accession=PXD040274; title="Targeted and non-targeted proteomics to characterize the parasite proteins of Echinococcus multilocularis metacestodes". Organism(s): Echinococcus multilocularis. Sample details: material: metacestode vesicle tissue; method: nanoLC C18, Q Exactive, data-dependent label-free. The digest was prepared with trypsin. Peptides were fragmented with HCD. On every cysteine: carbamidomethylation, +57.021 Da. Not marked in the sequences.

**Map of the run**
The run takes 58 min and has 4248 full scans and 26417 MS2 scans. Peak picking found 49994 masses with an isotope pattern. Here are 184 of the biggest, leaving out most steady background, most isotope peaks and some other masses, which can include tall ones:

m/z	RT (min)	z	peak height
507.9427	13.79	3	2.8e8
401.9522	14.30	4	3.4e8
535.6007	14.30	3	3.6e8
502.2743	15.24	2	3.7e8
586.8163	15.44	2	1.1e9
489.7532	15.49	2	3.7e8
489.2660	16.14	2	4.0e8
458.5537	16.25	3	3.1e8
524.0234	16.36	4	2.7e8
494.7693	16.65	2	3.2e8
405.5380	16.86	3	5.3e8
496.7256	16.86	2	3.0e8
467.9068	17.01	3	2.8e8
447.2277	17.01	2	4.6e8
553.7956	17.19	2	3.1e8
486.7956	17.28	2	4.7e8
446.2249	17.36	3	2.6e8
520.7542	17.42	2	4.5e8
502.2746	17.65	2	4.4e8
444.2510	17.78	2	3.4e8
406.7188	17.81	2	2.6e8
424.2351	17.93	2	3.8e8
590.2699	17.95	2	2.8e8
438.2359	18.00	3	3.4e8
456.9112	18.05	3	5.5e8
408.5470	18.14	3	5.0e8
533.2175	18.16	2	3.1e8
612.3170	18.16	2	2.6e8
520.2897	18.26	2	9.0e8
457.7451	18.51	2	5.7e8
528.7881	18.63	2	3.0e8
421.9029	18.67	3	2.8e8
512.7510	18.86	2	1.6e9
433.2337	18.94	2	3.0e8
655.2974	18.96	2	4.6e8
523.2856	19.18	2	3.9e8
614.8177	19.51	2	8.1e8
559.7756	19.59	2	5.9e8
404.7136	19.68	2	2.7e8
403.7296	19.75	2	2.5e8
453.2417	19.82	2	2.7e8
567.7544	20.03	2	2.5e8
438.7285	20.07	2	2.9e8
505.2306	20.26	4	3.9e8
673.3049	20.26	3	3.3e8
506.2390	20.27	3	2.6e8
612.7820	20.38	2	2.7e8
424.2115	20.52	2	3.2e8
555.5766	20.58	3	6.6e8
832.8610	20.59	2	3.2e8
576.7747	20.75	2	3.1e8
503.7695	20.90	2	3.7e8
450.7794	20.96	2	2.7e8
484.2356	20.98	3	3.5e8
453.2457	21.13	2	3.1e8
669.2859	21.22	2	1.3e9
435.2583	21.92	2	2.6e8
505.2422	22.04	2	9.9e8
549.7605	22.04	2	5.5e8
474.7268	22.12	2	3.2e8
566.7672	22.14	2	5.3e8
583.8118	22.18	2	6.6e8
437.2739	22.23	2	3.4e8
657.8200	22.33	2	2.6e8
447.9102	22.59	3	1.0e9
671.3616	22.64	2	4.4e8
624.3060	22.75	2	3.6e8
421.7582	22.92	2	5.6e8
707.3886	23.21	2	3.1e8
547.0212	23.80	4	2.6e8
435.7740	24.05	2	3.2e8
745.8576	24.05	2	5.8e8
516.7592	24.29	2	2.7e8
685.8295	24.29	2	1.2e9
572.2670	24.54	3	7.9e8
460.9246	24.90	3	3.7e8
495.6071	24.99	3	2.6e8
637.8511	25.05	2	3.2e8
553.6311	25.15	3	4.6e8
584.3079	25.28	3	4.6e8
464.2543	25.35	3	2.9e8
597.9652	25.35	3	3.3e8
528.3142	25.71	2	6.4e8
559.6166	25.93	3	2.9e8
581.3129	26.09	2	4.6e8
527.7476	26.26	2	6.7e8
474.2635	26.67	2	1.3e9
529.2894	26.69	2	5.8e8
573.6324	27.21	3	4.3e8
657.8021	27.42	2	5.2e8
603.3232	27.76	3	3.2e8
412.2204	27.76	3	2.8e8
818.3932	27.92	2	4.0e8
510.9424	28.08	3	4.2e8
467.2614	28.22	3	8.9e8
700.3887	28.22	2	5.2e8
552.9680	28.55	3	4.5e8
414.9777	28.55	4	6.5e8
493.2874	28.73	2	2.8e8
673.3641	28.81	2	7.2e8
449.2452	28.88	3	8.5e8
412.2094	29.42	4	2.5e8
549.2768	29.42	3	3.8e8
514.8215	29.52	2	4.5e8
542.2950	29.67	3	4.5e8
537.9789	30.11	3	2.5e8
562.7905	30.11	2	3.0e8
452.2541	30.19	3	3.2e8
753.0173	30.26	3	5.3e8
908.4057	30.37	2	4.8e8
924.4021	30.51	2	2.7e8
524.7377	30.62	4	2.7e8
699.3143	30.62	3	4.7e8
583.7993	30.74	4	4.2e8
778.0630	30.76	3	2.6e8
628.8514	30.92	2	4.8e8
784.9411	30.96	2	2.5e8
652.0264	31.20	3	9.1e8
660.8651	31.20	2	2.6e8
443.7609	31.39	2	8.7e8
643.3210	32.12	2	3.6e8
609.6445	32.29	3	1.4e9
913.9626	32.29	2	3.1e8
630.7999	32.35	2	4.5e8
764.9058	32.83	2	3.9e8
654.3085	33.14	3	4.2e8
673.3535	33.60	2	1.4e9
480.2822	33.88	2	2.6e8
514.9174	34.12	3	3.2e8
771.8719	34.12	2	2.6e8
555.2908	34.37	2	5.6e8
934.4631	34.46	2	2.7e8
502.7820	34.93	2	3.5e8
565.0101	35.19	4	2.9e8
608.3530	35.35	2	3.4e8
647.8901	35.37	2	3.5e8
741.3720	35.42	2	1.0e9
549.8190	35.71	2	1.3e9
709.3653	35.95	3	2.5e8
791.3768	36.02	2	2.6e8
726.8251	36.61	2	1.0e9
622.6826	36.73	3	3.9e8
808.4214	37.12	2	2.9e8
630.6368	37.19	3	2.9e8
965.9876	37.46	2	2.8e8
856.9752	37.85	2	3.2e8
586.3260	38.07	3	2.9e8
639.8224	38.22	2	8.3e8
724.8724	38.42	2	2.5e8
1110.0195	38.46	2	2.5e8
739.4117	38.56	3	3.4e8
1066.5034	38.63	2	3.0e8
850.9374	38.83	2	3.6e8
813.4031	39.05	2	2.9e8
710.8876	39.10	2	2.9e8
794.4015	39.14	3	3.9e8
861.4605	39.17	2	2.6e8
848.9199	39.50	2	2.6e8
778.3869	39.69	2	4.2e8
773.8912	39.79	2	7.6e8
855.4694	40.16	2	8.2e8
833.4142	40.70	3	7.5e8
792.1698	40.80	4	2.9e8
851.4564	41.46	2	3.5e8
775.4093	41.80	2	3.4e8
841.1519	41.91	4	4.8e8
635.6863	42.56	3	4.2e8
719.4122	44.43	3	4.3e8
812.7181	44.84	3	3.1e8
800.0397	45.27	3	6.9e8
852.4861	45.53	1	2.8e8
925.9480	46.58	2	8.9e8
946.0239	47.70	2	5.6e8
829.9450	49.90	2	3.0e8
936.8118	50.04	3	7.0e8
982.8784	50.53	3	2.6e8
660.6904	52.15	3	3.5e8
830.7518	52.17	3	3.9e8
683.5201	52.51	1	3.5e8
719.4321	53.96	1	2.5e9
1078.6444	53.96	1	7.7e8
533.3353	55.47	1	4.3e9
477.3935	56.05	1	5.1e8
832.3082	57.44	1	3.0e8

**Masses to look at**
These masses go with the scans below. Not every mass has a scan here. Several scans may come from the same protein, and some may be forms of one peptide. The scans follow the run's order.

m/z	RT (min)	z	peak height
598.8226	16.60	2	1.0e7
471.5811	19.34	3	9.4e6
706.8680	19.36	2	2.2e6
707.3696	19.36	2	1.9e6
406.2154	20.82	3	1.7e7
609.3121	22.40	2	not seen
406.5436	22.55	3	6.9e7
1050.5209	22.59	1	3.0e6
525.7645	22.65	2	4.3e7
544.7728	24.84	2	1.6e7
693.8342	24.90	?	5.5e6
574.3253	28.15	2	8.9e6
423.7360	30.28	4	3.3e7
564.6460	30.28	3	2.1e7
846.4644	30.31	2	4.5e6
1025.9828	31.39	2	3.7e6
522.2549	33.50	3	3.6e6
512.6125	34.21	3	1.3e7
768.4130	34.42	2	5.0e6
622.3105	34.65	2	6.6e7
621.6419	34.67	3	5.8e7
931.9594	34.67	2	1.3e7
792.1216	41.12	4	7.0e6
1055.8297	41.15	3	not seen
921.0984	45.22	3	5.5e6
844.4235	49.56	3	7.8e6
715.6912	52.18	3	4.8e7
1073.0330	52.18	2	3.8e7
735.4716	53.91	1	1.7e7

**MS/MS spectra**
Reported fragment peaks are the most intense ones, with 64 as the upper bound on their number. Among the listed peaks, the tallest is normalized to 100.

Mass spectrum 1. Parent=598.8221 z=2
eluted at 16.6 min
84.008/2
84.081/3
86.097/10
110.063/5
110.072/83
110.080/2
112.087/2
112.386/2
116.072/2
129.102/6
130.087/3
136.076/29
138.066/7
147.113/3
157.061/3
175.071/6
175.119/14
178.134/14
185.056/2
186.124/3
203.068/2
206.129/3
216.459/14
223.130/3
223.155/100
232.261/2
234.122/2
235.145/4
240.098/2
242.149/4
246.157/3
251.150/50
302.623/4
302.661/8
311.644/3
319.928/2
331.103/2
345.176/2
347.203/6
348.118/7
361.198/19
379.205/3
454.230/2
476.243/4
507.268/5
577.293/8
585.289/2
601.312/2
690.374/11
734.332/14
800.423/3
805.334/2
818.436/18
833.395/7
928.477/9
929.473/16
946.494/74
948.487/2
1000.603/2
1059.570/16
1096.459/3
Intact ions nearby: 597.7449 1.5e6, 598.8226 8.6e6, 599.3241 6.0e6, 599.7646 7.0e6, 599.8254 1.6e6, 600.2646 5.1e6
Best match: HIQQLTETAR, firm, 99%
From: Dynein intermediate chain (A0A068Y7Y7)
Peak labels: imm L/I (86.10); imm H (110.07); imm R-17 (112.09); y(1) (175.12); a(2) (223.16); int(IQ) (242.15); y(2) (246.16); b(2) (251.15); y(3) (347.20); b(6)^2 (361.20); b(3) (379.21); y(4) (476.24); b(4) (507.27); y(5) (577.29); y(6) (690.37); y(7)-18 (800.42); y(7) (818.44); y(8)-18 (928.48); y(8)-17 (929.47); y(8) (946.49); y(9) (1059.57)

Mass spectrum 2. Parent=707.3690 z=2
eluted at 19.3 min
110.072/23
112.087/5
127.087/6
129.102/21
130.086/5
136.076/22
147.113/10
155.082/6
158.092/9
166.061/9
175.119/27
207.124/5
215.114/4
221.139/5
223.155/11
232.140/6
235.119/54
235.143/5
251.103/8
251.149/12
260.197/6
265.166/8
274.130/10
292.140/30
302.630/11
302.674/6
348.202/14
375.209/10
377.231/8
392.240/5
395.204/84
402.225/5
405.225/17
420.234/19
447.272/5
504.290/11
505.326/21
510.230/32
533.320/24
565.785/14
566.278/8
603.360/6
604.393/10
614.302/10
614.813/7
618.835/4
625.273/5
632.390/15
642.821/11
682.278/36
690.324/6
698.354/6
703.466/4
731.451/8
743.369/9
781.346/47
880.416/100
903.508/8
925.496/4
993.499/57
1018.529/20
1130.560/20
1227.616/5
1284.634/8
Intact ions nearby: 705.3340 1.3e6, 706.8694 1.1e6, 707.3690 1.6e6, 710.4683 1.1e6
Best match: KGPHIVVGDDYGR isolated at M+1, firm, 99%
From: Dynein intermediate chain (A0A068Y7Y7)
Peak labels: imm H (110.07); imm R-17 (112.09); int(GP-28) (127.09); imm Y (136.08); int(GP) (155.08); y(1)-17 (158.09); y(1) (175.12); int(PH-28) (207.12); y(2)-17 (215.11); int(HI-28) (223.16); y(2) (232.14); int(PH) (235.12); int(HI) (251.15); b(3)-18 (265.17); int(GPH) (292.14); int(PHI) (348.20); a(4) (392.24); y(3) (395.20); b(4)-18 (402.23); int(GPHI) (405.23); b(4) (420.23); int(PHIV) (447.27); a(5) (505.33); y(4) (510.23); b(5) (533.32); y(10)^2 (565.79); int(PHIVVG) (603.36); a(6) (604.39); b(6) (632.39); y(12)^2 (642.82); y(6) (682.28); parent-17^2 (698.35); a(7) (703.47); b(7) (731.45); y(7) (781.35); y(8) (880.42); b(9) (903.51); y(9) (993.50); b(10) (1018.53); y(10) (1130.56); y(11) (1227.62); y(12) (1284.63)

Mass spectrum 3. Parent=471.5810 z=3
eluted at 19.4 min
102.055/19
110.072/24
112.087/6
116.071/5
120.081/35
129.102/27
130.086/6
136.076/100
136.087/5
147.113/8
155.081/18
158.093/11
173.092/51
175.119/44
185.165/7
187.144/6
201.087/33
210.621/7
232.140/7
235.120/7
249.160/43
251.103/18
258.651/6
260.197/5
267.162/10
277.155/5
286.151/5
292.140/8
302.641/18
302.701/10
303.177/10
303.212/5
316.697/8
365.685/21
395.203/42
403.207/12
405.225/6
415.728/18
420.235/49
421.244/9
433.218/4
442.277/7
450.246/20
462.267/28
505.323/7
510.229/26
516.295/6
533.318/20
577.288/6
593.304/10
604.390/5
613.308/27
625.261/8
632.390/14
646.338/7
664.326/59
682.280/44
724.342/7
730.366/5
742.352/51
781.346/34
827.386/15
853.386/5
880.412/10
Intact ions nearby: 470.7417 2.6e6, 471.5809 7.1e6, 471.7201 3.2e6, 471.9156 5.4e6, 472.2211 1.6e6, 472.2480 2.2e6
Best match: KGPHIVVGDDYGR, firm, 99%
From: Dynein intermediate chain (A0A068Y7Y7)
Peak labels: imm H (110.07); imm R-17 (112.09); imm Y (136.08); int(GP) (155.08); y(1)-17 (158.09); y(1) (175.12); b(4)^2 (210.62); y(2) (232.14); int(PH) (235.12); b(5)-17^2 (258.65); b(5)^2 (267.16); int(GPH) (292.14); b(6)^2 (316.70); y(3) (395.20); b(4)-17 (403.21); int(GPHI) (405.23); b(4) (420.24); a(5) (505.32); y(4) (510.23); b(5)-17 (516.30); b(5) (533.32); a(6) (604.39); y(5) (625.26); b(6) (632.39); y(6) (682.28); y(7) (781.35); y(8) (880.41)

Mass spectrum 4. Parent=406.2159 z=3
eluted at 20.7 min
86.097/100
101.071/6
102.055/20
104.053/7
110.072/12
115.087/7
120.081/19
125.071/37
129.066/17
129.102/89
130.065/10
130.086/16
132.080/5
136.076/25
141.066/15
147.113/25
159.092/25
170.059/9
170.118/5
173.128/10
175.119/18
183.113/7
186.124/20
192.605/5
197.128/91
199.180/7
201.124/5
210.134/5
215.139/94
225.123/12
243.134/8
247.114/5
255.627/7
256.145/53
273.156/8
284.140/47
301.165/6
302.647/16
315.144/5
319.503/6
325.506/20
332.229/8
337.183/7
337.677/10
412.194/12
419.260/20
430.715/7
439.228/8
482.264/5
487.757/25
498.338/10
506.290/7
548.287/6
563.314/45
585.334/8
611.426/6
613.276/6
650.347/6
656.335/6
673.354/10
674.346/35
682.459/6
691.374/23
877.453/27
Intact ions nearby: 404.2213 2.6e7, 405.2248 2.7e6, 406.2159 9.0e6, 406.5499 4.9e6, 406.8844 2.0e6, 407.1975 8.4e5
Best match: ELPWQGSSGKK, firm, 99%
From: Glutamate dehydrogenase (A0A068Y8H1)
Peak labels: imm L/I (86.10); imm Q (101.07); a(1) (102.06); y(1)-18 (129.10); y(1)-17 (130.09); y(1) (147.11); imm W (159.09); int(GK) (186.12); y(4)^2 (210.13); a(2) (215.14); b(2)-18 (225.12); b(2) (243.13); int(PW-28) (256.15); y(6)-18^2 (273.16); int(PW) (284.14); int(WQ) (315.14); y(9)^3 (325.51); y(3) (332.23); y(7)-18^2 (337.18); y(7)-17^2 (337.68); int(PWQ) (412.19); y(4) (419.26); y(8)-17^2 (430.72); y(8)^2 (439.23); y(9)^2 (487.76); y(5) (506.29); y(6) (563.31); y(7)-17 (674.35); y(7) (691.37); y(8) (877.45)

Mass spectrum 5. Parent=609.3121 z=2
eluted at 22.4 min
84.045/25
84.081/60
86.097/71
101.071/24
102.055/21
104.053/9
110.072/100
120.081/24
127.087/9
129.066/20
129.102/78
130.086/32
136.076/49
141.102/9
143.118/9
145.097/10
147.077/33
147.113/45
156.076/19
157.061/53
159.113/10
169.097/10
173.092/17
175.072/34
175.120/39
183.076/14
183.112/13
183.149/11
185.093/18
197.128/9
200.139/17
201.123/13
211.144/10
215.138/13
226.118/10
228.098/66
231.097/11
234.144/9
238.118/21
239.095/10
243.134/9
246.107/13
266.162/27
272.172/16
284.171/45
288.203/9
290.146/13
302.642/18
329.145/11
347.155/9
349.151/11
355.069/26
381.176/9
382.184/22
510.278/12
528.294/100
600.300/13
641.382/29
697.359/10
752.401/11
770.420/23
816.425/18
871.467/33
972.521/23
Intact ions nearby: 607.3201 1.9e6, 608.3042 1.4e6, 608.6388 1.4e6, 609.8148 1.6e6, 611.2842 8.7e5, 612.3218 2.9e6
Best match: SSATTELPFHK, firm, 99%
From: Glutamate dehydrogenase (A0A068Y8H1)
Peak labels: imm E-18 (84.05); imm K-17 (84.08); imm L/I (86.10); imm E (102.06); imm H (110.07); imm F (120.08); y(1)-18 (129.10); y(1)-17 (130.09); int(AT-28) (145.10); a(2) (147.08); y(1) (147.11); b(2)-18 (157.06); int(AT) (173.09); b(2) (175.07); int(LP-28) (183.15); int(LP) (211.14); int(EL-28) (215.14); b(3)-18 (228.10); int(TE) (231.10); int(EL) (243.13); b(3) (246.11); y(2)-18 (266.16); y(2) (284.17); b(4)-18 (329.15); b(4) (347.16); int(PFH) (382.18); y(4) (528.29); y(5) (641.38); y(6) (770.42); y(7) (871.47); y(8) (972.52)

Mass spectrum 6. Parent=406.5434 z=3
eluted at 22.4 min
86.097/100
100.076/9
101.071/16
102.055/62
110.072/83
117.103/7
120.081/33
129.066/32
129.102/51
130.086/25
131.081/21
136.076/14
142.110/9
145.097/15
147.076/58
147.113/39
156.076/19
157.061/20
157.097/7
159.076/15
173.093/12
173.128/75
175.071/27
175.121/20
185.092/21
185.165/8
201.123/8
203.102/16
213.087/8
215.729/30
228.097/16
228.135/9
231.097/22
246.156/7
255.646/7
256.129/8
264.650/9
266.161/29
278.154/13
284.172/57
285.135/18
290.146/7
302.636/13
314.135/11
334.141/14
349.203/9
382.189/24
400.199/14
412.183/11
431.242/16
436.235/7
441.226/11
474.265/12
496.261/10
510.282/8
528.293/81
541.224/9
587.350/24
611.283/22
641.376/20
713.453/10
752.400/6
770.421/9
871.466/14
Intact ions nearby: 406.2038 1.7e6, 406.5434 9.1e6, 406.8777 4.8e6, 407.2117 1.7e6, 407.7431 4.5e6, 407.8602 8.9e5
The same neutral mass as scan 5, at another charge and at about the same time. The peaks in common include scan 5's b(2), y(1), y(2), y(4), y(5), y(6) and y(7).
Best match: SSATTELPFHK, firm, 99%
From: Glutamate dehydrogenase (A0A068Y8H1)
Peak labels: imm L/I (86.10); imm E (102.06); imm H (110.07); imm F (120.08); y(1)-18 (129.10); y(1)-17 (130.09); int(SA-28) (131.08); int(AT-28) (145.10); a(2) (147.08); y(1) (147.11); b(2)-18 (157.06); int(SA) (159.08); int(AT) (173.09); b(2) (175.07); int(TT-18) (185.09); int(TT) (203.10); int(TE-18) (213.09); b(3)-18 (228.10); int(TE) (231.10); y(4)^2 (264.65); y(2)-18 (266.16); y(2) (284.17); int(FH) (285.14); int(PFH) (382.19); y(3) (431.24); y(7)^2 (436.24); y(4)-18 (510.28); y(4) (528.29); y(5) (641.38); y(6) (770.42); y(7) (871.47)

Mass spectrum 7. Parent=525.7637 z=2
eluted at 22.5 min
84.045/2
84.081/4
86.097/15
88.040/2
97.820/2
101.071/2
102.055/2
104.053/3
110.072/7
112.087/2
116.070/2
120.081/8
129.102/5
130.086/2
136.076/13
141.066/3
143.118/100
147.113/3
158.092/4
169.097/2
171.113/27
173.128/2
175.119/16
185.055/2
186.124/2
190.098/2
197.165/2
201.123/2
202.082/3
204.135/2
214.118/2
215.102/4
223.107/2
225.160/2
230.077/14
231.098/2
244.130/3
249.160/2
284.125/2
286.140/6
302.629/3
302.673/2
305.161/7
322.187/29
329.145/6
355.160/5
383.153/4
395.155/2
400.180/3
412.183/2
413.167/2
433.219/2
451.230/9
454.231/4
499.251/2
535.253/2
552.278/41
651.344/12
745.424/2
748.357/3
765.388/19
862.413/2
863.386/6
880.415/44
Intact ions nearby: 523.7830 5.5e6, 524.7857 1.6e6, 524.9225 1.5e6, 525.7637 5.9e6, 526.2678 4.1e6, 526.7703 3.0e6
Best match: AVDNVTEFR, firm, 99%
From: Glutamate dehydrogenase (A0A068Y8H1)
Peak labels: imm E-18 (84.05); imm D (88.04); imm E (102.06); imm R-17 (112.09); imm F (120.08); a(2) (143.12); y(1)-17 (158.09); b(2) (171.11); int(VT-28) (173.13); y(1) (175.12); int(NV-28) (186.12); int(VT) (201.12); int(DN-28) (202.08); int(NV) (214.12); int(VD) (215.10); int(DN) (230.08); int(TE) (231.10); b(3) (286.14); y(2)-17 (305.16); y(2) (322.19); int(VDN) (329.15); b(4)-17 (383.15); b(4) (400.18); y(3)-18 (433.22); y(3) (451.23); b(5) (499.25); y(4)-17 (535.25); y(4) (552.28); y(5) (651.34); y(6)-17 (748.36); y(6) (765.39); y(7)-18 (862.41); y(7)-17 (863.39); y(7) (880.42)

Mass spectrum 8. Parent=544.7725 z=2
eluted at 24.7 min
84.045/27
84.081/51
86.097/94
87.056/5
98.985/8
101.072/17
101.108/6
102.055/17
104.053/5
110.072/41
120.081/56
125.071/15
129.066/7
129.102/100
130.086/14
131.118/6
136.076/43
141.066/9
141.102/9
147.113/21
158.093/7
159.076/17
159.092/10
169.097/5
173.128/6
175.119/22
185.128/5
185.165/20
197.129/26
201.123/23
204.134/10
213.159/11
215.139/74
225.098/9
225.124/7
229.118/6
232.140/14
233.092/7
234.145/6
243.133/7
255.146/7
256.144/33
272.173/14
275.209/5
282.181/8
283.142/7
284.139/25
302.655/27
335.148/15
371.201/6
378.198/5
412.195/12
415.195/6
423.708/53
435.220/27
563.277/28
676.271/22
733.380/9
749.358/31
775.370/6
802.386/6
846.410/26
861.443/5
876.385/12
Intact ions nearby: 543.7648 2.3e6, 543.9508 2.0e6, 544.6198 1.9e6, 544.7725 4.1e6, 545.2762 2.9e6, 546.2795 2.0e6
Compared with scan 4, the neutral mass is about 128.10 Da lighter. Recurring here: that scan's b(2) and y(1). Shifted by that mass: that scan's y(3) to 204.13 (y(2) here), y(5) to 378.20 (y(4) here), y(6) to 435.22 (y(5) here), y(7) to 563.28 (y(6) here), y(8) to 749.36 (y(7) here).
Best match: ELPWQGSSGK, firm, 99%
From: Glutamate dehydrogenase (A0A068Y8H1)
Peak labels: imm E-18 (84.05); imm K-17 (84.08); imm L/I (86.10); imm Q (101.07); imm K (101.11); a(1) (102.06); y(1)-18 (129.10); y(1)-17 (130.09); y(1) (147.11); imm W (159.09); y(2) (204.13); a(2) (215.14); b(2)-18 (225.12); b(2) (243.13); y(4) (378.20); int(PWQ) (412.20); y(8)-17^2 (415.20); y(8)^2 (423.71); y(5) (435.22); y(6) (563.28); y(7) (749.36); y(8) (846.41)

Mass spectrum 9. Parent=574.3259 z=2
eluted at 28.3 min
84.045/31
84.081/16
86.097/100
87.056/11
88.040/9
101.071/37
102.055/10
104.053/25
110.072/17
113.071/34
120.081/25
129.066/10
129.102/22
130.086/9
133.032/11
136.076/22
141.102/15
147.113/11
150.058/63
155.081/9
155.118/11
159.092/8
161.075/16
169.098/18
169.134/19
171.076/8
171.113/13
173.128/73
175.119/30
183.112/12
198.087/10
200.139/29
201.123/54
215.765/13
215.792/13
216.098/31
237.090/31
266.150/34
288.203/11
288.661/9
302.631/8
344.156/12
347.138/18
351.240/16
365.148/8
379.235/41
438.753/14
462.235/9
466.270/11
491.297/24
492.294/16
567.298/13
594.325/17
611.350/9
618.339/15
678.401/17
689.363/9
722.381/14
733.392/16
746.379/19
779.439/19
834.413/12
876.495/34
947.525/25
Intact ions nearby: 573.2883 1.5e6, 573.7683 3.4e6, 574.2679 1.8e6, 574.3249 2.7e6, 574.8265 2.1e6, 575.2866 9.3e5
Best match: TVAPTSVAFVR, firm, 99%
From: Dynein intermediate chain (A0A068Y7Y7)
Peak labels: imm F (120.08); a(2) (173.13); y(1) (175.12); b(2)-18 (183.11); b(2) (201.12); y(8)^2 (438.75); y(4) (492.29); y(6) (678.40); y(7) (779.44); y(8) (876.50); y(9) (947.53)

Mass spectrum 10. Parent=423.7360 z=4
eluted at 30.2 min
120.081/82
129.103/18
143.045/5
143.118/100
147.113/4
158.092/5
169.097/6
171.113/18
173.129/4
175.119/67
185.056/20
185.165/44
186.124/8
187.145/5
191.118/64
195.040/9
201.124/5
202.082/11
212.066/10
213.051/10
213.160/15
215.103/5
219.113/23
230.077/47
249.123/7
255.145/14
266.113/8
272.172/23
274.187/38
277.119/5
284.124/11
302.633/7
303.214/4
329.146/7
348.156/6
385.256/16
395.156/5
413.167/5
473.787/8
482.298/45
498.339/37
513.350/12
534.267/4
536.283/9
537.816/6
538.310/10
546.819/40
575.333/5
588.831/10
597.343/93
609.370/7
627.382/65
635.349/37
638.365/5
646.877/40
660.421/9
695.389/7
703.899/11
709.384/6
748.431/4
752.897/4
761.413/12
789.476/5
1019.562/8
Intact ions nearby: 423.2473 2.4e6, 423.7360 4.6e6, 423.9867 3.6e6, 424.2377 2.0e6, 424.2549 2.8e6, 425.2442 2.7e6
Best match: AVDNVTEFRFPIKR, firm, 99%
From: Glutamate dehydrogenase (A0A068Y8H1)
Peak labels: imm F (120.08); a(2) (143.12); y(1)-17 (158.09); b(2) (171.11); int(VT-28) (173.13); y(1) (175.12); int(VT) (201.12); int(DN-28) (202.08); int(VD) (215.10); int(DN) (230.08); int(EF-28) (249.12); int(EF) (277.12); y(2) (303.21); int(VDN) (329.15); y(7)-17^2 (473.79); y(7)^2 (482.30); y(4) (513.35); int(TEFR) (534.27); y(8)-18^2 (537.82); y(8)-17^2 (538.31); y(8)^2 (546.82); y(9)-17^2 (588.83); y(9)^2 (597.34); y(10)-17^2 (638.37); y(10)^2 (646.88); y(5) (660.42); y(11)-17^2 (695.39); y(11)^2 (703.90); y(12)-17^2 (752.90); y(12)^2 (761.41)
Probable co-eluting peptide: AFEIIPR [z=2] - b(2) (219.11); y(2) (272.17); b(3) (348.16); y(3) (385.26); y(4) (498.34); y(5) (627.38)

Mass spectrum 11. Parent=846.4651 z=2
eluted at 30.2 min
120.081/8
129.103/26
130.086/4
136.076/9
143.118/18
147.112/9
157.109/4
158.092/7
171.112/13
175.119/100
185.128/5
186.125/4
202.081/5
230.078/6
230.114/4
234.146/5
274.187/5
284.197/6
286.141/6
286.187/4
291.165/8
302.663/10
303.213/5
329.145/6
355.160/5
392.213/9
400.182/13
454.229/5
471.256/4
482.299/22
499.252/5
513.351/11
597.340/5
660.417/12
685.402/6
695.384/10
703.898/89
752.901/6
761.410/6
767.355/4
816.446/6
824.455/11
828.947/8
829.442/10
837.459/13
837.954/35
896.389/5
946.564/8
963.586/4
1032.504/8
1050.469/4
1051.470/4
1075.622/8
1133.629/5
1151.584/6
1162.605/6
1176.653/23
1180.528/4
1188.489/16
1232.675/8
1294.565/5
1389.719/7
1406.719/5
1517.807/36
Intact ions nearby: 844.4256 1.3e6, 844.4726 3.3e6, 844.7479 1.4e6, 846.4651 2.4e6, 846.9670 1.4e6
The same neutral mass as scan 10, at another charge and at about the same time. Shared peaks include scan 10's y(1), y(2), y(4), y(5), y(7)^2, y(9)^2, y(11)^2 and y(12)^2.
Best match: AVDNVTEFRFPIKR, firm, 99%
From: Glutamate dehydrogenase (A0A068Y8H1)
Peak labels: imm F (120.08); a(2) (143.12); y(1)-18 (157.11); y(1)-17 (158.09); b(2) (171.11); y(1) (175.12); int(DN) (230.08); b(3) (286.14); y(2)-17 (286.19); y(2) (303.21); int(VDN) (329.15); b(4) (400.18); a(5) (471.26); y(7)^2 (482.30); b(5) (499.25); y(4) (513.35); y(9)^2 (597.34); y(5) (660.42); y(11)-17^2 (695.38); y(11)^2 (703.90); y(12)-17^2 (752.90); y(12)^2 (761.41); parent-18^2 (837.46); parent-17^2 (837.95); y(7)-17 (946.56); y(7) (963.59); b(9) (1032.50); y(9)-17 (1176.65); b(12) (1389.72); b(13) (1517.81)
Probable co-eluting peptide: SNFRFDEYEITGSK [z=2] - y(1) (147.11); b(2) (202.08); y(2) (234.15); y(3) (291.17); y(4) (392.21); b(7) (896.39); b(9) (1188.49)

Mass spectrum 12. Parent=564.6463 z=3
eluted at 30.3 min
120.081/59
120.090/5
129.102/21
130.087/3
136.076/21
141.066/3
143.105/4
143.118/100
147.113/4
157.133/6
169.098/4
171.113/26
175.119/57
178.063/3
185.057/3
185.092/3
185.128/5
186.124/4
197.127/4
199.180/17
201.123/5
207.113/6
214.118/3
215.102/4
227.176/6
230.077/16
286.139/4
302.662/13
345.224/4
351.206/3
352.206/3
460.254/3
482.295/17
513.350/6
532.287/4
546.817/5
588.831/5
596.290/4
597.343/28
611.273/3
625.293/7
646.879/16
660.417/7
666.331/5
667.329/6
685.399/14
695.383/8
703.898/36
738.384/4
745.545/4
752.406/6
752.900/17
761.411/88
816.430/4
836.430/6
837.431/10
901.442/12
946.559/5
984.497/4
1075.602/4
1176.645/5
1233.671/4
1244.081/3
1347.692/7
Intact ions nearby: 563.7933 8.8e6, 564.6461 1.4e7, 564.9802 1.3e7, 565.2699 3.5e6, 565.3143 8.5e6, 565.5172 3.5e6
Same neutral mass as scan 11, at another charge and at about the same time. The peaks in common include that scan's b(3), y(1), y(4), y(5), y(7)^2, y(9)^2, y(11)^2 and y(12)^2.
Best match: AVDNVTEFRFPIKR, firm, 99%
From: Glutamate dehydrogenase (A0A068Y8H1)
Peak labels: imm F (120.08); a(2) (143.12); b(2) (171.11); y(1) (175.12); int(NV-28) (186.12); int(VT) (201.12); int(NV) (214.12); int(VD) (215.10); int(DN) (230.08); b(3) (286.14); y(7)^2 (482.30); y(4) (513.35); y(8)^2 (546.82); y(9)-17^2 (588.83); y(9)^2 (597.34); y(10)^2 (646.88); y(5) (660.42); y(11)-17^2 (695.38); y(11)^2 (703.90); y(12)-18^2 (752.41); y(12)-17^2 (752.90); y(12)^2 (761.41); y(7)-17 (946.56); y(8)-17 (1075.60); y(9)-17 (1176.65)

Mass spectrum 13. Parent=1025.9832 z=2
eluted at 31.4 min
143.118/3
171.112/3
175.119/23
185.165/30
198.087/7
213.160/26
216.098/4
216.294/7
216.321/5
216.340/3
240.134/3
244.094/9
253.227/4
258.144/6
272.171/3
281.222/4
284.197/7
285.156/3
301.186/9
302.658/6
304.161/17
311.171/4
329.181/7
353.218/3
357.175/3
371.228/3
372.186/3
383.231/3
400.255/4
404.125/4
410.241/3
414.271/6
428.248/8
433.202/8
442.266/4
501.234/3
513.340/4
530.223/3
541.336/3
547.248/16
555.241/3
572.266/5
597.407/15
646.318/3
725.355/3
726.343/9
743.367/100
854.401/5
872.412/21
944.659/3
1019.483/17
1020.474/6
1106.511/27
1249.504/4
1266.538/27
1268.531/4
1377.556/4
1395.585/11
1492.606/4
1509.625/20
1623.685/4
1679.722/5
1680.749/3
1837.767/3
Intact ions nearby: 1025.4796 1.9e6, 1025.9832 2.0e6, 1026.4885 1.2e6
Best match: LVASGLNECSFEPVNEER isolated at M+1, firm, 99%
From: Dynein intermediate chain (A0A068Y7Y7)
Peak labels: int(VA-28) (143.12); int(VA) (171.11); y(1) (175.12); a(2) (185.17); int(ASG-18) (198.09); b(2) (213.16); int(ASG) (216.10); int(VAS-18) (240.13); int(NE) (244.09); int(VAS) (258.14); b(3) (284.20); int(GLN) (285.16); y(2) (304.16); int(PVN) (311.17); int(ASGL) (329.18); b(4)-18 (353.22); int(LNE) (357.18); b(4) (371.23); int(SGLN) (372.19); a(5) (400.26); int(NEC) (404.13); b(5)-18 (410.24); b(5) (428.25); y(3) (433.20); a(6) (513.34); y(4)-17 (530.22); b(6) (541.34); y(4) (547.25); y(5) (646.32); y(6)-18 (725.36); y(6)-17 (726.34); y(6) (743.37); y(7)-18 (854.40); y(7) (872.41); y(8) (1019.48); y(9) (1106.51); y(10)-17 (1249.50); y(10) (1266.54); y(11) (1395.59); y(12)-17 (1492.61); y(12) (1509.63); y(14) (1679.72)

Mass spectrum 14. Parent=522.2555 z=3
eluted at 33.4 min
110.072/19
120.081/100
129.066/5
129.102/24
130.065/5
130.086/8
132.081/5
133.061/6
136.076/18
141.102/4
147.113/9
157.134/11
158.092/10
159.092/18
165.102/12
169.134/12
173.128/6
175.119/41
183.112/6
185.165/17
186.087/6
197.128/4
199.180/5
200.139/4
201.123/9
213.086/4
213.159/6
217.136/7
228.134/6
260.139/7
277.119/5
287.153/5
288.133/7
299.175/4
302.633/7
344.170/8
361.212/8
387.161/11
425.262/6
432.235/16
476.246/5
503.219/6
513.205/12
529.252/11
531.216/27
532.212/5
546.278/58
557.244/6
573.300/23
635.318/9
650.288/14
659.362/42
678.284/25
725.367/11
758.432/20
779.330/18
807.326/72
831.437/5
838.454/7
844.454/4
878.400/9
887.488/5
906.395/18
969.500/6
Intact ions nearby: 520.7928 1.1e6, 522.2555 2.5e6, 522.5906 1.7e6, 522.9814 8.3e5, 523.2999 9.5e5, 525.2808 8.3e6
Best match: RDDGSFEVINAWR, firm, 99%
From: Glutamate dehydrogenase (A0A068Y8H1)
Peak labels: imm F (120.08); y(1)-17 (158.09); imm W (159.09); y(1) (175.12); int(VI-28) (185.17); int(NA) (186.09); int(IN-28) (200.14); int(VI) (213.16); int(IN) (228.13); int(FE) (277.12); y(2)-17 (344.17); b(3) (387.16); y(3) (432.24); a(5) (503.22); b(5)-18 (513.21); y(4)-17 (529.25); b(5) (531.22); y(4) (546.28); a(6) (650.29); y(5) (659.36); b(6) (678.28); y(6) (758.43); a(7) (779.33); b(7) (807.33); a(8) (878.40); b(8) (906.40)

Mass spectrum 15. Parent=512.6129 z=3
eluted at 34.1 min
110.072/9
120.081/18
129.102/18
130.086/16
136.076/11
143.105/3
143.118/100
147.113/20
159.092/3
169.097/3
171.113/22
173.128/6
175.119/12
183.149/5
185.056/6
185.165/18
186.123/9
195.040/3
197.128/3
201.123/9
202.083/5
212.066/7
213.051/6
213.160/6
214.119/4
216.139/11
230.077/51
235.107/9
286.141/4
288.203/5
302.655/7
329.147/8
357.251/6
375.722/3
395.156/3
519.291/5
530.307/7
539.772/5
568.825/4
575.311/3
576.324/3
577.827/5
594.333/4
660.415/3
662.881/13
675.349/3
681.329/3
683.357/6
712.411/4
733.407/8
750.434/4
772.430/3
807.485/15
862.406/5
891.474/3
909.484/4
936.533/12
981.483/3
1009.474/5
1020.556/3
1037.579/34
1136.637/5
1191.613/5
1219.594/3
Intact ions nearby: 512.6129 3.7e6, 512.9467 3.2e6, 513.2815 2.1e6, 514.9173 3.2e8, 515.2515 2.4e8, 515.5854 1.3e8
Relative to scan 10, this peptide measures about 156.10 Da lighter. Shared peaks include scan 10's b(2). Moved by the same mass, divided by the ion's charge: scan 10's y(2) to 147.11 (y(1) here), y(4) to 357.25 (y(3) here), y(9)^2 to 519.29 (y(8)^2 here), y(10)^2 to 568.83 (y(9)^2 here), y(12)^2 to 683.36 (y(11)^2 here).
Best match: AVDNVTEFRFPIK, firm, 99%
From: Glutamate dehydrogenase (A0A068Y8H1)
Peak labels: imm F (120.08); y(1)-18 (129.10); y(1)-17 (130.09); a(2) (143.12); y(1) (147.11); b(2) (171.11); int(VT-28) (173.13); int(NV-28) (186.12); int(VT) (201.12); int(DN-28) (202.08); int(NV) (214.12); int(DN) (230.08); b(3) (286.14); int(VDN) (329.15); y(3) (357.25); y(8)^2 (519.29); y(9)^2 (568.83); y(5) (660.42); y(11)^2 (683.36); y(6) (807.49); y(7) (936.53); y(8)-17 (1020.56); y(8) (1037.58); y(9) (1136.64)

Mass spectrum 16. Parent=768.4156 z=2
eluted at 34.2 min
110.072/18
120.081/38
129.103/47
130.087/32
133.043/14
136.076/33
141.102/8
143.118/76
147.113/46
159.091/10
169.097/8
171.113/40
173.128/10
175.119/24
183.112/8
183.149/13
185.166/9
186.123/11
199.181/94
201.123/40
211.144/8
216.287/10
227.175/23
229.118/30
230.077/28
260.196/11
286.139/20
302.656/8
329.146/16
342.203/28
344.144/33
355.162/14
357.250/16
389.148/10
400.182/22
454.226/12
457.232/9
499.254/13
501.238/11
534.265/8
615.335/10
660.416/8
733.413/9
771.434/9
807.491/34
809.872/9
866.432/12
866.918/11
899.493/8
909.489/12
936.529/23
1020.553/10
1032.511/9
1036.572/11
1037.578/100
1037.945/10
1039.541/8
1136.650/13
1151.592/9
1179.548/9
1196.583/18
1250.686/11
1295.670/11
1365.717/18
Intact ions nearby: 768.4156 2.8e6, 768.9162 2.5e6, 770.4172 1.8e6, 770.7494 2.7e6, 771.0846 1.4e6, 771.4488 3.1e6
Same neutral mass as scan 15, at another charge and at about the same time. The peaks in common include that scan's b(3), y(1), y(3), y(5), y(6), y(7), y(8) and y(9).
Best match: AVDNVTEFRFPIK, firm, 99%
From: Glutamate dehydrogenase (A0A068Y8H1)
Peak labels: imm F (120.08); y(1)-18 (129.10); y(1)-17 (130.09); a(2) (143.12); y(1) (147.11); b(2) (171.11); int(VT-28) (173.13); int(VT-18) (183.11); int(PI-28) (183.15); int(VT) (201.12); int(PI) (211.14); int(DN) (230.08); y(2) (260.20); b(3) (286.14); int(VDN) (329.15); y(3) (357.25); b(4) (400.18); b(5) (499.25); int(TEFR) (534.27); y(5) (660.42); y(6) (807.49); y(7) (936.53); y(8)-17 (1020.55); b(9) (1032.51); y(8) (1037.58); y(9) (1136.65); y(10) (1250.69); y(11) (1365.72)

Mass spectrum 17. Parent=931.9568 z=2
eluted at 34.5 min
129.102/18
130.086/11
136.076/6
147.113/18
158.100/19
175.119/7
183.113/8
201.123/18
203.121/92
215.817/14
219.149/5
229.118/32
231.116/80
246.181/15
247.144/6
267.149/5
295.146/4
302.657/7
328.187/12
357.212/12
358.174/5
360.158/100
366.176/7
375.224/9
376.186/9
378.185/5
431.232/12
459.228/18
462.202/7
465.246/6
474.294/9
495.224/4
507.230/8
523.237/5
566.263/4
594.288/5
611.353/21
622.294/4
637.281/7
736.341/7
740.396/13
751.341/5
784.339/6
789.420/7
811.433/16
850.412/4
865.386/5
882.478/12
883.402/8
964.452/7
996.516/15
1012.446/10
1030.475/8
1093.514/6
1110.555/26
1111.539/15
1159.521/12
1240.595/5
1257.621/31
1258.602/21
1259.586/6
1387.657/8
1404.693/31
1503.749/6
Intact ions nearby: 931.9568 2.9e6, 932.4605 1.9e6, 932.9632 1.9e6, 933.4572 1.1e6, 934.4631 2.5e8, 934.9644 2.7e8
Best match: MVEVFFNNAAEHVEVK, firm, 99%
From: Glutamate dehydrogenase (A0A068Y8H1)
Peak labels: y(1)-18 (129.10); y(1)-17 (130.09); y(1) (147.11); int(VE-28) (201.12); a(2) (203.12); int(VF-28) (219.15); int(VE) (229.12); b(2) (231.12); y(2) (246.18); int(VF) (247.14); int(FF-28) (267.15); int(FF) (295.15); int(VEV) (328.19); y(3)-18 (357.21); int(EVF-18) (358.17); b(3) (360.16); int(EHV) (366.18); y(3) (375.22); int(EVF) (376.19); a(4) (431.23); b(4) (459.23); int(HVEV) (465.25); y(4) (474.29); int(EHVE) (495.22); y(5) (611.35); b(13)-17^2 (736.34); y(6) (740.40); y(7) (811.43); y(8) (882.48); y(9) (996.52); y(10) (1110.56); y(11)-17 (1240.60); y(11) (1257.62); y(12)-17 (1387.66); y(12) (1404.69); y(13) (1503.75)

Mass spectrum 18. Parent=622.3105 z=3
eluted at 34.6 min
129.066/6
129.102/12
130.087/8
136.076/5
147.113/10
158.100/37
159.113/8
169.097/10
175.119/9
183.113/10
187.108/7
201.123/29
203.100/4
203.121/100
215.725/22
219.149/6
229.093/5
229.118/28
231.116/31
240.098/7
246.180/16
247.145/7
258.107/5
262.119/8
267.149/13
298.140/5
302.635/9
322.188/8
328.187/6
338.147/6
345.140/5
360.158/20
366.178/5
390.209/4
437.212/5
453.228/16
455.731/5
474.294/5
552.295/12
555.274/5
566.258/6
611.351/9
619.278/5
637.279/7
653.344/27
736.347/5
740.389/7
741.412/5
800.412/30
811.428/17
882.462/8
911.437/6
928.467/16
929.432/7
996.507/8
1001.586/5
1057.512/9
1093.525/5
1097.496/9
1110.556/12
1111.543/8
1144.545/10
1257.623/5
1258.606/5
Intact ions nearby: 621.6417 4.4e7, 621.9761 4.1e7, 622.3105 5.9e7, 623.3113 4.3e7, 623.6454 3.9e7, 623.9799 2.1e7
Best match: MVEVFFNNAAEHVEVK isolated at M+2, firm, 99%
From: Glutamate dehydrogenase (A0A068Y8H1)
Peak labels: y(1)-18 (129.10); y(1)-17 (130.09); y(1) (147.11); a(2) (203.12); b(2) (231.12); y(2) (246.18); int(VEV) (328.19); int(AEH) (338.15); b(3) (360.16); int(EHV) (366.18); int(AEHV) (437.21); y(4) (474.29); y(5) (611.35); b(13)-17^2 (736.35); y(6) (740.39); y(7) (811.43); y(8) (882.46); y(9) (996.51); y(10)-17 (1093.53); y(10) (1110.56); y(11) (1257.62)

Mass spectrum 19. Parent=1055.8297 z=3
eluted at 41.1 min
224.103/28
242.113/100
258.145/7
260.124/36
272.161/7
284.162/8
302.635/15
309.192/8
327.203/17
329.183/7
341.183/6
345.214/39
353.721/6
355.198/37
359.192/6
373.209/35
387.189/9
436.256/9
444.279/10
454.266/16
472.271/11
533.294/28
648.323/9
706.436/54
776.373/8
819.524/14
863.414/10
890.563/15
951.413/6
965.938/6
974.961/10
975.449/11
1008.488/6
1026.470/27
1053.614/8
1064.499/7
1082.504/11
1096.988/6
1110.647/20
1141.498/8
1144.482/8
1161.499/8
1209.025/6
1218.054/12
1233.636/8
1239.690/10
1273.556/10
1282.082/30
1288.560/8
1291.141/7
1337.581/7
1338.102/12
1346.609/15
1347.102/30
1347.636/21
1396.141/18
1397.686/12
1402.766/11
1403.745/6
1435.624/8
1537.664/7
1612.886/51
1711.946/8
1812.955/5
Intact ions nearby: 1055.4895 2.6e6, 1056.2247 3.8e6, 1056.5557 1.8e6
Best match: ASTIVEGALEEDERDIFFDYSGADKEEK isolated at M+2, firm, 99%
From: Dynein intermediate chain (A0A068Y7Y7)
Peak labels: b(3)-18 (242.11); y(2)-18 (258.15); b(3) (260.12); a(4) (345.21); b(4)-18 (355.20); b(4) (373.21); y(3)-18 (387.19); a(5) (444.28); b(5)-18 (454.27); b(5) (472.27); y(4) (533.29); y(5) (648.32); y(7) (776.37); y(8) (863.41); y(16)-18^2 (965.94); y(16)^2 (974.96); y(9) (1026.47); y(18)^2 (1096.99); y(10) (1141.50); y(19)^2 (1161.50); y(20)-18^2 (1209.03); y(20)^2 (1218.05); y(22)-17^2 (1273.56); y(22)^2 (1282.08); y(11) (1288.56); y(23)-18^2 (1337.58); y(23)-17^2 (1338.10); y(23)^2 (1346.61); y(23)^2 13C (1347.10); y(24)^2 (1396.14); y(12) (1435.62)

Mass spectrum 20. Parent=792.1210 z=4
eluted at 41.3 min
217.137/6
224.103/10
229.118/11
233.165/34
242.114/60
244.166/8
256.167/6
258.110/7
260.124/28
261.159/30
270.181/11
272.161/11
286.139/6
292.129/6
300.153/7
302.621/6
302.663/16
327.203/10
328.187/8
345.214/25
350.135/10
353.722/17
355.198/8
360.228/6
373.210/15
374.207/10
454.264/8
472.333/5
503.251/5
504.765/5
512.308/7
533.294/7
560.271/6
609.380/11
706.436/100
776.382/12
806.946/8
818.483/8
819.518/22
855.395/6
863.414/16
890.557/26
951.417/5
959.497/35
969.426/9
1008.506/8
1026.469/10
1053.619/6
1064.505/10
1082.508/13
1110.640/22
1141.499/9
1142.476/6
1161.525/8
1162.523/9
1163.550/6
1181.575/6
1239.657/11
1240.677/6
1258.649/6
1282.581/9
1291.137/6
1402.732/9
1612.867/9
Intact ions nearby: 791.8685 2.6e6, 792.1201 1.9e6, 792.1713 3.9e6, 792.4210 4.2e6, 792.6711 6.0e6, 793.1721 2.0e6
Best match: ASTIVEGALEEDERDIFFDYSGADKEEK isolated at M+2, good, 90%
From: Dynein intermediate chain (A0A068Y7Y7)
Peak labels: b(3)-18 (242.11); int(EGA) (258.11); b(3) (260.12); int(VEG) (286.14); a(4) (345.21); b(4)-18 (355.20); b(4) (373.21); b(5)-18 (454.26); y(4) (533.29); y(7) (776.38); y(8) (863.41); y(9) (1026.47); y(10) (1141.50); y(19)^2 (1161.53)

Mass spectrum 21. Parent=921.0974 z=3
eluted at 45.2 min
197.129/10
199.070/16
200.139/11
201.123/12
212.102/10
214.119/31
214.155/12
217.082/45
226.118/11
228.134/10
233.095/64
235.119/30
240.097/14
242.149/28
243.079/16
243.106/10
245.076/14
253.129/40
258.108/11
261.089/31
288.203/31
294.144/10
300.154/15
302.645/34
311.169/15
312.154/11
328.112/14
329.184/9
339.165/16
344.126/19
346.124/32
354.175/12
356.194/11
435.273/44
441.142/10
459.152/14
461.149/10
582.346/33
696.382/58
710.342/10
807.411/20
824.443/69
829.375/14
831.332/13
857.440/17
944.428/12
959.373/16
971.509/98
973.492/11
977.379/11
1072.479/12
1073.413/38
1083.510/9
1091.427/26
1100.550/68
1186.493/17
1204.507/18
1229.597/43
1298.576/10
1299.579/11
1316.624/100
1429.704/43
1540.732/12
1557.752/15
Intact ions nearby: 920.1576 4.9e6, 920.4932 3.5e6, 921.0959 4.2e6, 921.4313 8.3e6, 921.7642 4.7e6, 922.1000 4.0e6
Best match: EMTDEDKQNIQLSEEFQNFFLR, firm, 99%
From: Dynein intermediate chain (A0A068Y7Y7)
Peak labels: int(TD-18) (199.07); int(NI-28) (200.14); int(LS) (201.12); int(IQ-28) (214.16); int(TD) (217.08); int(NI) (228.13); a(2) (233.10); int(IQ) (242.15); b(2)-18 (243.08); int(QN) (243.11); int(DE) (245.08); b(2) (261.09); y(2) (288.20); int(QLS-18) (311.17); int(TDE-18) (328.11); int(QLS) (329.18); b(3)-18 (344.13); int(TDE) (346.12); int(QNI) (356.19); y(3) (435.27); b(4)-18 (459.15); int(TDED) (461.15); y(4) (582.35); y(5) (696.38); y(6)-17 (807.41); y(6) (824.44); b(8)-18 (959.37); y(7) (971.51); b(8) (977.38); b(9)-18 (1073.41); y(8)-17 (1083.51); b(9) (1091.43); y(8) (1100.55); b(10)-18 (1186.49); b(10) (1204.51); y(9) (1229.60); y(10)-17 (1299.58); y(10) (1316.62); y(11) (1429.70); y(12)-17 (1540.73); y(12) (1557.75)

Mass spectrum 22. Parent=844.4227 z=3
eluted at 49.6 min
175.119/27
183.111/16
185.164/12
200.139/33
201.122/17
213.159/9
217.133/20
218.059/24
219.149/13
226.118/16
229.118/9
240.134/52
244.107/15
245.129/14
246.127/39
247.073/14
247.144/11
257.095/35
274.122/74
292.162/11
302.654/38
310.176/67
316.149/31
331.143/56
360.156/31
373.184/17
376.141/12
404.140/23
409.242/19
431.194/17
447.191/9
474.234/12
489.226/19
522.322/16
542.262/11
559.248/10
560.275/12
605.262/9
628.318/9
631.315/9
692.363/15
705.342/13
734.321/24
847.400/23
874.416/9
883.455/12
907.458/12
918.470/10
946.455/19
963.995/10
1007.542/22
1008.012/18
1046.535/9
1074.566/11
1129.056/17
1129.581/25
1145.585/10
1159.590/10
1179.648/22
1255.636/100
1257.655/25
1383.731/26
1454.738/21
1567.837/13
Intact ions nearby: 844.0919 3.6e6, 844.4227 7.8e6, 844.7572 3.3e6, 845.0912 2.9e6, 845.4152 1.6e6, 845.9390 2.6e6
Best match: LCGWSLDMLAKPFQTMELVYK isolated at M+1, firm, 99%
From: Dynein intermediate chain (A0A068Y7Y7)
Peak labels: a(2) (246.13); b(2) (274.12); y(2)-18 (292.16); y(2) (310.18); int(SLD) (316.15); b(3) (331.14); int(LDM) (360.16); int(PFQ) (373.18); y(3) (409.24); int(DMLA) (431.19); int(SLDM) (447.19); int(PFQT) (474.23); y(4) (522.32); y(10)^2 (628.32); y(11)^2 (692.36); y(7) (883.46); y(15)^2 (907.46); y(16)^2 (964.00); y(17)^2 (1007.54); y(19)^2 (1129.06); y(10) (1255.64); y(11) (1383.73); y(12) (1454.74); y(13) (1567.84)

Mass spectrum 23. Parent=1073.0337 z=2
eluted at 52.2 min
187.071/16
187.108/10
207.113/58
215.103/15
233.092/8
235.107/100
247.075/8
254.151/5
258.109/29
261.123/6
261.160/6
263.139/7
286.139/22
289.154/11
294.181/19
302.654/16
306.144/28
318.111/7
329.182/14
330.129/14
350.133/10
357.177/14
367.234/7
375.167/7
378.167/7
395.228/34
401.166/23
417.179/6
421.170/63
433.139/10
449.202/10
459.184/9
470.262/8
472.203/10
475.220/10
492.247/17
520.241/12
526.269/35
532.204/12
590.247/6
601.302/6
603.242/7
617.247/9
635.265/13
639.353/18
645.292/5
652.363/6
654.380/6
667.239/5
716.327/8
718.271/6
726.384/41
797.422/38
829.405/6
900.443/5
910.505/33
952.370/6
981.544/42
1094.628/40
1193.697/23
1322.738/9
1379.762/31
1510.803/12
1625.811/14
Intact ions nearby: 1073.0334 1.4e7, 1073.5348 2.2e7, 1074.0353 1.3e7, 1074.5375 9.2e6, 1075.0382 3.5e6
Best match: YAADVDMGEVLALASLMTFK, firm, 99%
From: Glutamate dehydrogenase (A0A068Y8H1)
Peak labels: int(AD) (187.07); int(DV-28) (187.11); a(2) (207.11); int(DV) (215.10); b(2) (235.11); int(DM) (247.08); int(AAD) (258.11); int(ADV) (286.14); y(2) (294.18); b(3) (306.14); int(MGE) (318.11); int(DVD) (330.13); int(AADV) (357.18); y(3) (395.23); int(ADVD) (401.17); int(MGEV) (417.18); b(4) (421.17); int(DMGE) (433.14); a(5) (492.25); b(5) (520.24); y(4) (526.27); b(6) (635.27); y(5) (639.35); y(6) (726.38); y(7) (797.42); y(8) (910.51); b(9) (952.37); y(9) (981.54); y(10) (1094.63); y(11) (1193.70); y(12) (1322.74); y(13) (1379.76); y(14) (1510.80)

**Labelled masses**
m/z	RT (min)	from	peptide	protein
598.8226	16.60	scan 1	HIQQLTETAR	Dynein intermediate chain (A0A068Y7Y7)
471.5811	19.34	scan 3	KGPHIVVGDDYGR	Dynein intermediate chain (A0A068Y7Y7)
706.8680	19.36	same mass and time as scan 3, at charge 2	KGPHIVVGDDYGR	Dynein intermediate chain (A0A068Y7Y7)
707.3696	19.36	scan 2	KGPHIVVGDDYGR isolated at M+1	Dynein intermediate chain (A0A068Y7Y7)
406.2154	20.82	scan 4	ELPWQGSSGKK	Glutamate dehydrogenase (A0A068Y8H1)
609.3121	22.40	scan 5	SSATTELPFHK	Glutamate dehydrogenase (A0A068Y8H1)
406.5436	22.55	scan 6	SSATTELPFHK	Glutamate dehydrogenase (A0A068Y8H1)
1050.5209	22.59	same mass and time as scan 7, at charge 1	AVDNVTEFR	Glutamate dehydrogenase (A0A068Y8H1)
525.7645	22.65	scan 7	AVDNVTEFR	Glutamate dehydrogenase (A0A068Y8H1)
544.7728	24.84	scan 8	ELPWQGSSGK	Glutamate dehydrogenase (A0A068Y8H1)
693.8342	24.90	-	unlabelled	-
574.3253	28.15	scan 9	TVAPTSVAFVR	Dynein intermediate chain (A0A068Y7Y7)
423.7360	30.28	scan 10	AVDNVTEFRFPIKR	Glutamate dehydrogenase (A0A068Y8H1)
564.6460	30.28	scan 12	AVDNVTEFRFPIKR	Glutamate dehydrogenase (A0A068Y8H1)
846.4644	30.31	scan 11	AVDNVTEFRFPIKR	Glutamate dehydrogenase (A0A068Y8H1)
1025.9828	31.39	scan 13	LVASGLNECSFEPVNEER isolated at M+1	Dynein intermediate chain (A0A068Y7Y7)
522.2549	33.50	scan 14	RDDGSFEVINAWR	Glutamate dehydrogenase (A0A068Y8H1)
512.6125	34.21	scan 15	AVDNVTEFRFPIK	Glutamate dehydrogenase (A0A068Y8H1)
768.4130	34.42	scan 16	AVDNVTEFRFPIK	Glutamate dehydrogenase (A0A068Y8H1)
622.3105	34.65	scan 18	MVEVFFNNAAEHVEVK isolated at M+2	Glutamate dehydrogenase (A0A068Y8H1)
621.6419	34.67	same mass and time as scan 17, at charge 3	MVEVFFNNAAEHVEVK	Glutamate dehydrogenase (A0A068Y8H1)
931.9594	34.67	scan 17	MVEVFFNNAAEHVEVK	Glutamate dehydrogenase (A0A068Y8H1)
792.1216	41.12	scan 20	ASTIVEGALEEDERDIFFDYSGADKEEK isolated at M+2	Dynein intermediate chain (A0A068Y7Y7)
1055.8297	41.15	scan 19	ASTIVEGALEEDERDIFFDYSGADKEEK isolated at M+2	Dynein intermediate chain (A0A068Y7Y7)
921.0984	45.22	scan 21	EMTDEDKQNIQLSEEFQNFFLR	Dynein intermediate chain (A0A068Y7Y7)
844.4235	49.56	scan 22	LCGWSLDMLAKPFQTMELVYK isolated at M+1	Dynein intermediate chain (A0A068Y7Y7)
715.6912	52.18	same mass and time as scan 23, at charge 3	YAADVDMGEVLALASLMTFK	Glutamate dehydrogenase (A0A068Y8H1)
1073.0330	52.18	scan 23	YAADVDMGEVLALASLMTFK	Glutamate dehydrogenase (A0A068Y8H1)
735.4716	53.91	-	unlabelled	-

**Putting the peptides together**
- Scans 1, 2, 3, 9, 13, 19, 20, 21 and 22: 7 peptides of Dynein intermediate chain (A0A068Y7Y7). These scans cover residues 96-113, 202-251, 416-436, 440-450, 591-603 and 627-636 of its 653 residues.
- Scans 4, 5, 6, 7, 8, 10, 11, 12, 14, 15, 16, 17, 18 and 23: 9 peptides of Glutamate dehydrogenase (A0A068Y8H1). These scans cover residues 24-50, 54-64, 77-102 and 118-137 of its 522 residues.